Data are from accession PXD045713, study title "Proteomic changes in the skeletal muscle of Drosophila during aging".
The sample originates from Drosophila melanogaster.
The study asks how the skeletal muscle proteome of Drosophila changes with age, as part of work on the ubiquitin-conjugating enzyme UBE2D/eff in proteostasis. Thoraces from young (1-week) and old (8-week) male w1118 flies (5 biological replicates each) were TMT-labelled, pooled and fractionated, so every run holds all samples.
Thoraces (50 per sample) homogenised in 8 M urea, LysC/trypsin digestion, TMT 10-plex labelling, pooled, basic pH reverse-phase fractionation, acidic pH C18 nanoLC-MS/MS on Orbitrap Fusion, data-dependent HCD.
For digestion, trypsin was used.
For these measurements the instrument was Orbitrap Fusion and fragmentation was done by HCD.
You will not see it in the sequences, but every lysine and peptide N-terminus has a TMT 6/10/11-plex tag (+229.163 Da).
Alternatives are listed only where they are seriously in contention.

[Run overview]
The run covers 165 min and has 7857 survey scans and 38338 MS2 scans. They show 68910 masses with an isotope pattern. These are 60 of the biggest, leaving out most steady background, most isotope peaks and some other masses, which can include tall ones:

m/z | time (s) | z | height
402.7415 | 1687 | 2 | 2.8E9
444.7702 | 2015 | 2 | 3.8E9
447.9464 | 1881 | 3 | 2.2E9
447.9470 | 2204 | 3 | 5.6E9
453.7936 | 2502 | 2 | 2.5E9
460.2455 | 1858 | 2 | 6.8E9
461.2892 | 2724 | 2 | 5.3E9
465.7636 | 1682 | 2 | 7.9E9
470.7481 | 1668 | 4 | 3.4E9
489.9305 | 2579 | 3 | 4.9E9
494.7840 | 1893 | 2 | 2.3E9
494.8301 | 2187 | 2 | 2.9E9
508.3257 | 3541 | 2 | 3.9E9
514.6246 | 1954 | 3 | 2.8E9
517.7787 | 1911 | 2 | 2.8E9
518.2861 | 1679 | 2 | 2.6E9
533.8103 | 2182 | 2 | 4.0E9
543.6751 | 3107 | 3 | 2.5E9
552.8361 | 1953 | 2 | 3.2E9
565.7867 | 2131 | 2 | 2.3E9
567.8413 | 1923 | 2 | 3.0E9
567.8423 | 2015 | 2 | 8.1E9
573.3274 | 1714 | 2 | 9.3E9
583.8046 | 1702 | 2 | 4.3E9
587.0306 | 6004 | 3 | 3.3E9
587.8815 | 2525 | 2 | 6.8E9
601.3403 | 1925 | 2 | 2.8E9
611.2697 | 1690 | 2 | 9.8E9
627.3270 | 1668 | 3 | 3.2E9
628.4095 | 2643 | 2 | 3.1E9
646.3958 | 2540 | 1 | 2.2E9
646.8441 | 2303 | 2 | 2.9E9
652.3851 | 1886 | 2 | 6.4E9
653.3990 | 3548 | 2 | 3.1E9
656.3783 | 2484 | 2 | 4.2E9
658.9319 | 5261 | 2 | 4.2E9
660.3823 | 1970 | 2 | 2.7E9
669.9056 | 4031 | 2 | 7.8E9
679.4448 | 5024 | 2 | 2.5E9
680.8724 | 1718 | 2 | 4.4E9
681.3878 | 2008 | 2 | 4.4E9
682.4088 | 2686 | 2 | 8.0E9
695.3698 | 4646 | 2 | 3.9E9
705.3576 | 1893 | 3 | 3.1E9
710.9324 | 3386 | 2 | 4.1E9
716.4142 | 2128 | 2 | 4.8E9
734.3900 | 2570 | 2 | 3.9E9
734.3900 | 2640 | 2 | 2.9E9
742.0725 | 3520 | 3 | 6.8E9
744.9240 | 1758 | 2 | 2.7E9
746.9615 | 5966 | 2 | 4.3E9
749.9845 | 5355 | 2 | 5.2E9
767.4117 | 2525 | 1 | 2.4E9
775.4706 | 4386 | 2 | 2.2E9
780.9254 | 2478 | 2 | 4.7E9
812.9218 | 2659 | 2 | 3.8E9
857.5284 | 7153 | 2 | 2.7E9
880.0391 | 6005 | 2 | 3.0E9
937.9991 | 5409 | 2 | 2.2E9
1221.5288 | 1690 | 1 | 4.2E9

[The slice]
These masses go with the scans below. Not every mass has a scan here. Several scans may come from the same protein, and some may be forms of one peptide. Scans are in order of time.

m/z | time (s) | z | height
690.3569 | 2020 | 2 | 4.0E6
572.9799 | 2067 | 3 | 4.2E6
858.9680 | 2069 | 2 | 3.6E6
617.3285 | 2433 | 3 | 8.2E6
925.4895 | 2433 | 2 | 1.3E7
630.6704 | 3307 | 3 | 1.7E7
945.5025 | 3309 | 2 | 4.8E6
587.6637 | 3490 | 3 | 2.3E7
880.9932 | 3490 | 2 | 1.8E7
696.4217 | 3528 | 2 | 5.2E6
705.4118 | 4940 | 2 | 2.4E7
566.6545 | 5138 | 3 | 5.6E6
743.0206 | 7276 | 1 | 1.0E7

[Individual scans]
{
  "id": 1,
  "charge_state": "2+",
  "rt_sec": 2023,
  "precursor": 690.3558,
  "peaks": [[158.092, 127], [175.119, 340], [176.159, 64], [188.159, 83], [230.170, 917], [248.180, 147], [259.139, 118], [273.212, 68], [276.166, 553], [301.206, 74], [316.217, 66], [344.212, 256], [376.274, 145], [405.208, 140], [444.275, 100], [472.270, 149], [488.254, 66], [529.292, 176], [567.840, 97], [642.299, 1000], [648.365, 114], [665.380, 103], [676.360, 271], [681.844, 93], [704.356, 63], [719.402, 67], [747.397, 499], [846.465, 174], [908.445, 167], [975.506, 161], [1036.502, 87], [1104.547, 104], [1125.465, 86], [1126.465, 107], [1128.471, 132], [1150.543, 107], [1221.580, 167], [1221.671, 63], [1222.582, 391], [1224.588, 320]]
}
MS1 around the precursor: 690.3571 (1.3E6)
Peak assignments: 175.12 -> y1 +R | 276.17 -> y2 +T | 405.21 -> y3 +E | 704.36 -> y6 +AVE | 908.45 -> y8 +GF | 1036.50 -> y9 +Q | 344.21 -> b1 +N | 472.27 -> b2 +Q | 529.29 -> b3 +G | 676.36 -> b4 +F | 747.40 -> b5 +A | 846.47 -> b6 +V | 975.51 -> b7 +E | 1104.55 -> b8 +E | 158.09 -> y1-NH3 | 259.14 -> y2-NH3 | 316.22 -> a1 | 444.28 -> a2 | 648.37 -> a4 | 719.40 -> a5 | 681.84 -> p-NH3++ | 230.17 -> whole tag
Putative peptide: NQGFAVEETR (secure, 99%)
Source protein: General transcription factor IIE subunit 1 (TfIIEalpha, O96880)

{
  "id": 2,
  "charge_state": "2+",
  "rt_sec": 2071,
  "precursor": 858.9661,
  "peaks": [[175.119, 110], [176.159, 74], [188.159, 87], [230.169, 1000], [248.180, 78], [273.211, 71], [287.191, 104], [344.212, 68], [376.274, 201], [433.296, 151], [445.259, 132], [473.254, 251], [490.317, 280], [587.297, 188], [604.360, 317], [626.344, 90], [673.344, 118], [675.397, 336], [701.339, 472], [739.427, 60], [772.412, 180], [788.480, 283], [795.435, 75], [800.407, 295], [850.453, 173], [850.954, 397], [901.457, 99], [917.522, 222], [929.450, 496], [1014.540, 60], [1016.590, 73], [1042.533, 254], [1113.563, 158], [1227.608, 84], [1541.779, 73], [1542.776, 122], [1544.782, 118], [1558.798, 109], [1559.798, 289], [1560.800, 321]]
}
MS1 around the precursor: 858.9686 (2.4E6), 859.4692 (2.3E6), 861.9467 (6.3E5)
Peak assignments: 376.27 -> y1 +K | 433.30 -> y2 +G | 490.32 -> y3 +G | 604.36 -> y4 +N | 675.40 -> y5 +A | 788.48 -> y6 +L | 917.52 -> y7 +E | 1016.59 -> y8 +V | 287.19 -> b1 +G | 344.21 -> b2 +G | 473.25 -> b3 +E | 587.30 -> b4 +N | 701.34 -> b5 +N | 800.41 -> b6 +V | 929.45 -> b7 +E | 1042.53 -> b8 +L | 1113.56 -> b9 +A | 1227.61 -> b10 +N | 445.26 -> a3 | 673.34 -> a5 | 772.41 -> a6 | 901.46 -> a7 | 1014.54 -> a8 | 850.45 -> p-NH3++ | 230.17 -> whole tag
Putative peptide: GGENNVELANGGK (secure, 99%)
Source protein: Uncharacterized protein, isoform B (Dmel\CG10600, B7YZX6)

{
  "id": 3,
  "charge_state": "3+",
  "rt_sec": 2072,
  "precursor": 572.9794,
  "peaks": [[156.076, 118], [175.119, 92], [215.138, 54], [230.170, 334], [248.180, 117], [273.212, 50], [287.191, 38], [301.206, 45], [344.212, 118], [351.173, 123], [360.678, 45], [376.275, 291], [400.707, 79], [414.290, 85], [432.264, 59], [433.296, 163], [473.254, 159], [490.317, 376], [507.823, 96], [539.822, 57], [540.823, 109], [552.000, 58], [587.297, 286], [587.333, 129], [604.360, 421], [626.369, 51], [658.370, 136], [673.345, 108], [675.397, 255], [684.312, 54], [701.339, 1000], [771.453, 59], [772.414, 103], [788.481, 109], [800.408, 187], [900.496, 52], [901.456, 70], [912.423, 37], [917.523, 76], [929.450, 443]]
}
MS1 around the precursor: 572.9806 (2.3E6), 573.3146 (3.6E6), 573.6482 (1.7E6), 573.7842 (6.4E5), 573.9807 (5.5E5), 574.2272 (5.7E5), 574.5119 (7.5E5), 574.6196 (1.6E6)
The same neutral mass as scan 2, in a different charge state and at about the same time. The peaks in common include that scan's b7, y1, y2, y3, y4, y5, y6 and y7.
Peak assignments: 376.28 -> y1 +K | 433.30 -> y2 +G | 490.32 -> y3 +G | 604.36 -> y4 +N | 675.40 -> y5 +A | 788.48 -> y6 +L | 917.52 -> y7 +E | 287.19 -> b1 +G | 344.21 -> b2 +G | 473.25 -> b3 +E | 587.30 -> b4 +N | 701.34 -> b5 +N | 800.41 -> b6 +V | 929.45 -> b7 +E | 587.33 -> y4-NH3 | 658.37 -> y5-NH3 | 771.45 -> y6-NH3 | 900.50 -> y7-NH3 | 684.31 -> b5-NH3 | 912.42 -> b7-NH3 | 673.35 -> a5 | 772.41 -> a6 | 901.46 -> a7 | 230.17 -> whole tag
Putative peptide: GGENNVELANGGK (secure, 99%)
Source protein: Uncharacterized protein, isoform B (Dmel\CG10600, B7YZX6)

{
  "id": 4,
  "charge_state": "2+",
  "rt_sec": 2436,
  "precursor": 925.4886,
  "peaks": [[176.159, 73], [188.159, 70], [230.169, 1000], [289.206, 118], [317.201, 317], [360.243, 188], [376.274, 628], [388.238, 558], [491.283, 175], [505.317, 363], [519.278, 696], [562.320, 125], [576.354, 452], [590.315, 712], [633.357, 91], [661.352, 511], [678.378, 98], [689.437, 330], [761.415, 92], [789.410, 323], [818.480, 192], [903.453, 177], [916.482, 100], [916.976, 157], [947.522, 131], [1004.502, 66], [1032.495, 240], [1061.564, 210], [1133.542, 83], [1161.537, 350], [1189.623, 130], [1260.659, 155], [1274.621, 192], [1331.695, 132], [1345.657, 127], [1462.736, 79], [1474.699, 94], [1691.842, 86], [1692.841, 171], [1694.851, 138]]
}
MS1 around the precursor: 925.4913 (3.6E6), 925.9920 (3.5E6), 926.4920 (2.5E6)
Peak assignments: 376.27 -> y1 +K | 505.32 -> y2 +E | 576.35 -> y3 +A | 689.44 -> y4 +L | 818.48 -> y5 +E | 947.52 -> y6 +E | 1061.56 -> y7 +N | 1189.62 -> y8 +Q | 1260.66 -> y9 +A | 1331.70 -> y10 +A | 1462.74 -> y11 +M | 317.20 -> b1 +S | 388.24 -> b2 +A | 519.28 -> b3 +M | 590.32 -> b4 +A | 661.35 -> b5 +A | 789.41 -> b6 +Q | 903.45 -> b7 +N | 1032.50 -> b8 +E | 1161.54 -> b9 +E | 1274.62 -> b10 +L | 1345.66 -> b11 +A | 1474.70 -> b12 +E | 289.21 -> a1 | 360.24 -> a2 | 491.28 -> a3 | 562.32 -> a4 | 633.36 -> a5 | 761.42 -> a6 | 1004.50 -> a8 | 1133.54 -> a9 | 916.48 -> p-H2O++ | 916.98 -> p-NH3++ | 230.17 -> whole tag
Putative peptide: SAMAAQNEELAEK (secure, 99%)
Source protein: Protein lava lamp (lva, Q8MSS1)

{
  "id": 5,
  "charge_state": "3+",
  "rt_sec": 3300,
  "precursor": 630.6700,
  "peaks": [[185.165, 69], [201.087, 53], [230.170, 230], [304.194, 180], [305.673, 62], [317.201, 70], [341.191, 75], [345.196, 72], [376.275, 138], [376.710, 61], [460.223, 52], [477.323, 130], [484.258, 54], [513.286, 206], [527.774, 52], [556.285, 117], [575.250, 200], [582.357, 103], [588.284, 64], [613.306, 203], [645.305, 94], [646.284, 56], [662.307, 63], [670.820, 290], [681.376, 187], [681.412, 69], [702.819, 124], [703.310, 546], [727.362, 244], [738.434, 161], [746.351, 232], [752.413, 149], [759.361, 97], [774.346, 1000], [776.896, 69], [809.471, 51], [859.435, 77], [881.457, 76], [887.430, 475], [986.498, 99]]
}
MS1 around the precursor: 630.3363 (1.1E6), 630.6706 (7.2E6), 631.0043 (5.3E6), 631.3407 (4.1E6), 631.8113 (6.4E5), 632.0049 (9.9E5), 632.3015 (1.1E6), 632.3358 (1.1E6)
Peak assignments: 376.28 -> y1 +K | 477.32 -> y2 +T | 681.41 -> y4 +GF | 738.43 -> y5 +G | 809.47 -> y6 +A | 345.20 -> b1 +D | 513.29 -> b3 +PA | 681.38 -> b5 +PA | 752.41 -> b6 +A | 881.46 -> b7 +E | 317.20 -> a1 | 230.17 -> whole tag
Putative peptide: DPAPAAEEAAGGFTK (secure, 99%)
Source protein: La protein homolog (La, P40796)

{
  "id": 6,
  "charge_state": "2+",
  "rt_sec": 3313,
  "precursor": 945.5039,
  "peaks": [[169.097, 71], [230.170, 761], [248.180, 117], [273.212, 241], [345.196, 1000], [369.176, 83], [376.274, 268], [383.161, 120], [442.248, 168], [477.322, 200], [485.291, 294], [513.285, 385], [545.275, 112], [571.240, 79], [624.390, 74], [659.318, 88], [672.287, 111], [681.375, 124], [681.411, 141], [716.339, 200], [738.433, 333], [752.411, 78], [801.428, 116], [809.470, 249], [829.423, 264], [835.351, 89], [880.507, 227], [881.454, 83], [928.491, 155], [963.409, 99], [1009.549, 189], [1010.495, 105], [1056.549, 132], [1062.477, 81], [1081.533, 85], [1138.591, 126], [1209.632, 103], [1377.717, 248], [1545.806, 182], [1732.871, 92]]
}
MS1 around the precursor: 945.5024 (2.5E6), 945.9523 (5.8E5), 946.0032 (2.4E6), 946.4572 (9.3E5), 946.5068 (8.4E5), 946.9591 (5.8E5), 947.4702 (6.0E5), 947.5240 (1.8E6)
The same neutral mass as scan 5, in a different charge state and at about the same time. Recurring here: scan 5's b5, b6, b7, y1, y2, y4, y5 and y6.
Peak assignments: 376.27 -> y1 +K | 477.32 -> y2 +T | 624.39 -> y3 +F | 681.41 -> y4 +G | 738.43 -> y5 +G | 809.47 -> y6 +A | 880.51 -> y7 +A | 1009.55 -> y8 +E | 1138.59 -> y9 +E | 1209.63 -> y10 +A | 1377.72 -> y12 +PA | 1545.81 -> y14 +PA | 345.20 -> b1 +D | 442.25 -> b2 +P | 513.29 -> b3 +A | 681.38 -> b5 +PA | 752.41 -> b6 +A | 881.45 -> b7 +E | 1010.50 -> b8 +E | 1081.53 -> b9 +A | 485.29 -> a3 | 169.10 -> int PA | 369.18 -> int PAAE | 230.17 -> whole tag
Putative peptide: DPAPAAEEAAGGFTK (secure, 99%)
Source protein: La protein homolog (La, P40796)

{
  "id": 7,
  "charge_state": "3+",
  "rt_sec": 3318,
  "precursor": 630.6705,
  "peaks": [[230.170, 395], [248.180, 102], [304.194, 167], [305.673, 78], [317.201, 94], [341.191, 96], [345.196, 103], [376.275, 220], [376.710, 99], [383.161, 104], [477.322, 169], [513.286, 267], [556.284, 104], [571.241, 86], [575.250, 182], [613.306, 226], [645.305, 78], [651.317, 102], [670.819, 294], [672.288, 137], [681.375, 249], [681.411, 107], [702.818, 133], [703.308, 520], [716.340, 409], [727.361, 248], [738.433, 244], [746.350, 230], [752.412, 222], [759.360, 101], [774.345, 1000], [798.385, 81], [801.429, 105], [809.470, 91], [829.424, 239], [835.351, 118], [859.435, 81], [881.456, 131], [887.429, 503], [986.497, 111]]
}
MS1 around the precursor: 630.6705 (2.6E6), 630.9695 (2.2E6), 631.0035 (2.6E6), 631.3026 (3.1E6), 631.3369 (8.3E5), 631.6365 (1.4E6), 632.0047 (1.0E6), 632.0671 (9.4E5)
The same precursor as scan 5 and at about the same time. Recurring here: scan 5's b5, b6, b7, y1, y2, y4, y5 and y6.
Peak assignments: 376.28 -> y1 +K | 477.32 -> y2 +T | 681.41 -> y4 +GF | 738.43 -> y5 +G | 809.47 -> y6 +A | 345.20 -> b1 +D | 513.29 -> b3 +PA | 681.38 -> b5 +PA | 752.41 -> b6 +A | 881.46 -> b7 +E | 317.20 -> a1 | 230.17 -> whole tag
Putative peptide: DPAPAAEEAAGGFTK (secure, 99%)
Source protein: La protein homolog (La, P40796)

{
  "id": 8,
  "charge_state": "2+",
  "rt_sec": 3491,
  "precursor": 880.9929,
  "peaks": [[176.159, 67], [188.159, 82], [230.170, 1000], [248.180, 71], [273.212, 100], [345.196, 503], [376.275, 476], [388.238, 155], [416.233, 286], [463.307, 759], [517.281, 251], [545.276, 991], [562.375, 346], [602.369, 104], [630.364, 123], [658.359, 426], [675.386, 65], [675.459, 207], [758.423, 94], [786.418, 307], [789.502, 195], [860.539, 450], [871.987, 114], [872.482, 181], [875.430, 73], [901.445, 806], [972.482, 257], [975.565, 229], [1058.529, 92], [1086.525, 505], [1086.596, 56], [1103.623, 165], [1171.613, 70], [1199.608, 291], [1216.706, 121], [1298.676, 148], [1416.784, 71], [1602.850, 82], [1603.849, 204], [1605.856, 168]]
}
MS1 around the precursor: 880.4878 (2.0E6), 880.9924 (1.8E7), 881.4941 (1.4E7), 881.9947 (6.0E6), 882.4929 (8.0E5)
Peak assignments: 376.28 -> y1 +K | 463.31 -> y2 +S | 562.38 -> y3 +V | 675.46 -> y4 +L | 789.50 -> y5 +N | 860.54 -> y6 +A | 975.57 -> y7 +D | 1103.62 -> y8 +Q | 1216.71 -> y9 +L | 1416.78 -> y11 +AE | 345.20 -> b1 +D | 416.23 -> b2 +A | 545.28 -> b3 +E | 658.36 -> b4 +L | 786.42 -> b5 +Q | 901.45 -> b6 +D | 972.48 -> b7 +A | 1086.53 -> b8 +N | 1199.61 -> b9 +L | 1298.68 -> b10 +V | 1086.60 -> y8-NH3 | 388.24 -> a2 | 517.28 -> a3 | 630.36 -> a4 | 758.42 -> a5 | 1058.53 -> a8 | 1171.61 -> a9 | 871.99 -> p-H2O++ | 872.48 -> p-NH3++ | 230.17 -> whole tag
Putative peptide: DAELQDANLVSK (secure, 99%)
Source protein: Protein lava lamp (lva, Q8MSS1)

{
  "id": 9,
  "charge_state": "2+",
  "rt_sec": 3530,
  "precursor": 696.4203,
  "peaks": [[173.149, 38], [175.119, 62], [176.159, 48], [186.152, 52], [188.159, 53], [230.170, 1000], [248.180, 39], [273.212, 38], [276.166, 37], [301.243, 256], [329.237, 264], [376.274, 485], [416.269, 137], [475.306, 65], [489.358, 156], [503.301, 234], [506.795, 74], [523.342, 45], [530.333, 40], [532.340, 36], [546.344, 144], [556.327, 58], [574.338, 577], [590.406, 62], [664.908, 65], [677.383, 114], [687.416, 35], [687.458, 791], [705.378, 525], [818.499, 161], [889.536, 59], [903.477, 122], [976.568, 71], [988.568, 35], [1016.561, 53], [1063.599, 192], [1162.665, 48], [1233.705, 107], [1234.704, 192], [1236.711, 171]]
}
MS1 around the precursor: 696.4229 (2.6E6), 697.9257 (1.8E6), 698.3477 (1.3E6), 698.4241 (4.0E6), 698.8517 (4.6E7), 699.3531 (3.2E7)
Peak assignments: 376.27 -> y1 +K | 489.36 -> y2 +I | 590.41 -> y3 +T | 687.46 -> y4 +P | 818.50 -> y5 +M | 889.54 -> y6 +A | 976.57 -> y7 +S | 1063.60 -> y8 +S | 329.24 -> b1 +V | 416.27 -> b2 +S | 503.30 -> b3 +S | 574.34 -> b4 +A | 705.38 -> b5 +M | 903.48 -> b7 +PT | 1016.56 -> b8 +I | 556.33 -> b4-H2O | 301.24 -> a1 | 475.31 -> a3 | 546.34 -> a4 | 677.38 -> a5 | 988.57 -> a8 | 687.42 -> p-H2O++ | 230.17 -> whole tag
Putative peptide: VSSAMPTIK (secure, 99%)
Source protein: RE06328p (CG6125, Q8IGY4)

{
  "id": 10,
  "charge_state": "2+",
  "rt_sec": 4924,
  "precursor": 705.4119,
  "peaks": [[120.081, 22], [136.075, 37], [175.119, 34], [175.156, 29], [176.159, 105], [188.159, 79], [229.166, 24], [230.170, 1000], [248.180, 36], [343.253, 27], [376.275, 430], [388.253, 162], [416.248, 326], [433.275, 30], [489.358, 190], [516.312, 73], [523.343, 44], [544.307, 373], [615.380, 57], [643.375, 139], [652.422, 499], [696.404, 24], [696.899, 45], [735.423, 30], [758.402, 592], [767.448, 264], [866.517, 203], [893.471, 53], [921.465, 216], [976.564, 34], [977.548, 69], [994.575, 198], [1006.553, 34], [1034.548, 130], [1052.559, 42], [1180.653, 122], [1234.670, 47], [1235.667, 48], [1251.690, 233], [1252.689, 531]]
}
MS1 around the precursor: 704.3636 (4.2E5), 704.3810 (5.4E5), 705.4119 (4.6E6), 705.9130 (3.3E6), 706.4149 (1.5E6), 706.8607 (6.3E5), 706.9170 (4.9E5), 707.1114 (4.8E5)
Peak assignments: 376.28 -> y1 +K | 489.36 -> y2 +L | 652.42 -> y3 +Y | 767.45 -> y4 +D | 866.52 -> y5 +V | 994.58 -> y6 +Q | 416.25 -> b1 +W | 544.31 -> b2 +Q | 643.38 -> b3 +V | 758.40 -> b4 +D | 921.47 -> b5 +Y | 1034.55 -> b6 +L | 976.56 -> y6-H2O | 977.55 -> y6-NH3 | 388.25 -> a1 | 516.31 -> a2 | 615.38 -> a3 | 893.47 -> a5 | 1006.55 -> a6 | 696.40 -> p-H2O++ | 696.90 -> p-NH3++ | 136.08 -> immonium Y | 230.17 -> whole tag
Putative peptide: WQVDYLK (secure, 99%)
Source protein: La protein homolog (La, P40796)

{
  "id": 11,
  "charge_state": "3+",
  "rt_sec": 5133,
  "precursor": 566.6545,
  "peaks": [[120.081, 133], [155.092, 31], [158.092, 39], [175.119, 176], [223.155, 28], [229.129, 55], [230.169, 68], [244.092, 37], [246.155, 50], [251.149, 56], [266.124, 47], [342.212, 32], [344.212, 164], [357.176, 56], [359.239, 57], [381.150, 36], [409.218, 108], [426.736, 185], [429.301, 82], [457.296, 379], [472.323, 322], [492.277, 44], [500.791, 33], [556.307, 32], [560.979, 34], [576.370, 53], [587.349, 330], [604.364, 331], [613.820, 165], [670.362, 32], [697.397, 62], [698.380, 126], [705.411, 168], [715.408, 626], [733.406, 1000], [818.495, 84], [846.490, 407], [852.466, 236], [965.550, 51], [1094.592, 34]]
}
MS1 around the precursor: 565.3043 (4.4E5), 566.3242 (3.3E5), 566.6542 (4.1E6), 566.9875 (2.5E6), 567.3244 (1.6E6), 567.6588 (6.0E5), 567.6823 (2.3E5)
Peak assignments: 175.12 -> y1 +R | 246.16 -> y2 +A | 359.24 -> y3 +L | 472.32 -> y4 +L | 587.35 -> y5 +D | 715.41 -> y6 +Q | 852.47 -> y7 +H | 426.74 -> y7++ | 965.55 -> y8 +L | 1094.59 -> y9 +E | 344.21 -> b1 +N | 457.30 -> b2 +L | 604.36 -> b3 +F | 733.41 -> b4 +E | 846.49 -> b5 +L | 492.28 -> b6++ +H | 556.31 -> b7++ +Q | 613.82 -> b8++ +D | 670.36 -> b9++ +L | 158.09 -> y1-NH3 | 229.13 -> y2-NH3 | 342.21 -> y3-NH3 | 697.40 -> y6-H2O | 698.38 -> y6-NH3 | 429.30 -> a2 | 576.37 -> a3 | 705.41 -> a4 | 818.50 -> a5 | 560.98 -> p-NH3+++ | 223.16 -> int LH-CO | 244.09 -> int QD | 251.15 -> int LH | 266.12 -> int HQ | 357.18 -> int QDL | 381.15 -> int HQD | 120.08 -> immonium F | 230.17 -> whole tag
Putative peptide: NLFELHQDLLAR (secure, 99%)
Source protein: Uridylate-specific endoribonuclease EndoU (EndoU, Q9VF14)

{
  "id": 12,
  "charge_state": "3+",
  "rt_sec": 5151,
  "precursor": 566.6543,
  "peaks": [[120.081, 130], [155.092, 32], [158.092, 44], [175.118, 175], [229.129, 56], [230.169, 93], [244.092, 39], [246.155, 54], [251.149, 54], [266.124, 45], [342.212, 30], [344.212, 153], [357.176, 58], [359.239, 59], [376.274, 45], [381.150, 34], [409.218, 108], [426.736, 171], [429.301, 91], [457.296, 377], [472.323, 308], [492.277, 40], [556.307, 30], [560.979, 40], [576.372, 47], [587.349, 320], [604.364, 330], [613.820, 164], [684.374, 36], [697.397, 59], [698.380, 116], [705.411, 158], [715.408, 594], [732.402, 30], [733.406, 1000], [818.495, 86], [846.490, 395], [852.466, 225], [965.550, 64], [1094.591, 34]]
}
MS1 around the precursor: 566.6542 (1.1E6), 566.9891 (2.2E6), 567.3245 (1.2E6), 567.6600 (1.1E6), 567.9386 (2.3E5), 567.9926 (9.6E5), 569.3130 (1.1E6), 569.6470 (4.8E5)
Same precursor as scan 11 and at about the same time. Shared peaks include scan 11's y3, y4, y5, y6, y7, y7++, y8 and y9.
Peak assignments: 175.12 -> y1 +R | 246.16 -> y2 +A | 359.24 -> y3 +L | 472.32 -> y4 +L | 587.35 -> y5 +D | 715.41 -> y6 +Q | 852.47 -> y7 +H | 426.74 -> y7++ | 965.55 -> y8 +L | 1094.59 -> y9 +E | 344.21 -> b1 +N | 457.30 -> b2 +L | 604.36 -> b3 +F | 733.41 -> b4 +E | 846.49 -> b5 +L | 492.28 -> b6++ +H | 556.31 -> b7++ +Q | 613.82 -> b8++ +D | 158.09 -> y1-NH3 | 229.13 -> y2-NH3 | 342.21 -> y3-NH3 | 697.40 -> y6-H2O | 698.38 -> y6-NH3 | 429.30 -> a2 | 576.37 -> a3 | 705.41 -> a4 | 818.50 -> a5 | 560.98 -> p-NH3+++ | 244.09 -> int QD | 251.15 -> int LH | 266.12 -> int HQ | 357.18 -> int QDL | 381.15 -> int HQD | 120.08 -> immonium F | 230.17 -> whole tag
Putative peptide: NLFELHQDLLAR (secure, 99%)
Source protein: Uridylate-specific endoribonuclease EndoU (EndoU, Q9VF14)

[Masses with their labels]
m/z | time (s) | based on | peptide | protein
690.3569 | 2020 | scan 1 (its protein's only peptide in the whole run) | NQGFAVEETR | TfIIEalpha (rests on one peptide)
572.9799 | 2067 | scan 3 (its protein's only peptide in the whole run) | GGENNVELANGGK | Uncharacterized protein, isoform B (B7YZX6) (rests on one peptide)
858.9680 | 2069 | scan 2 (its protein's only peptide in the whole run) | GGENNVELANGGK | Uncharacterized protein, isoform B (B7YZX6) (rests on one peptide)
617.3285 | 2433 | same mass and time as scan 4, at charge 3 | SAMAAQNEELAEK | lva
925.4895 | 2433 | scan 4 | SAMAAQNEELAEK | lva
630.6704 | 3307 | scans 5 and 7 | DPAPAAEEAAGGFTK | La
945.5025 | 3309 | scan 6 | DPAPAAEEAAGGFTK | La
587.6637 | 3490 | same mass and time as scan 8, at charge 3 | DAELQDANLVSK | lva
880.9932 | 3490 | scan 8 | DAELQDANLVSK | lva
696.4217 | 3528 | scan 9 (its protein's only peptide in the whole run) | VSSAMPTIK | RE06328p (Q8IGY4) (rests on one peptide)
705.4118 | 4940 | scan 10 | WQVDYLK | La
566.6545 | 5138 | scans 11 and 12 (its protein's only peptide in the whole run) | NLFELHQDLLAR | EndoU (rests on one peptide)
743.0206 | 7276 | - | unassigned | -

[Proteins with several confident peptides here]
- Scans 4 and 8: 2 peptides of Protein lava lamp (lva, Q8MSS1). These scans cover residues 431-443 and 1181-1192 of its 2779 residues.
- Scans 5, 6, 7 and 10: 2 peptides of La protein homolog (La, P40796). These scans cover residues 35-49 and 227-233 of its 390 residues.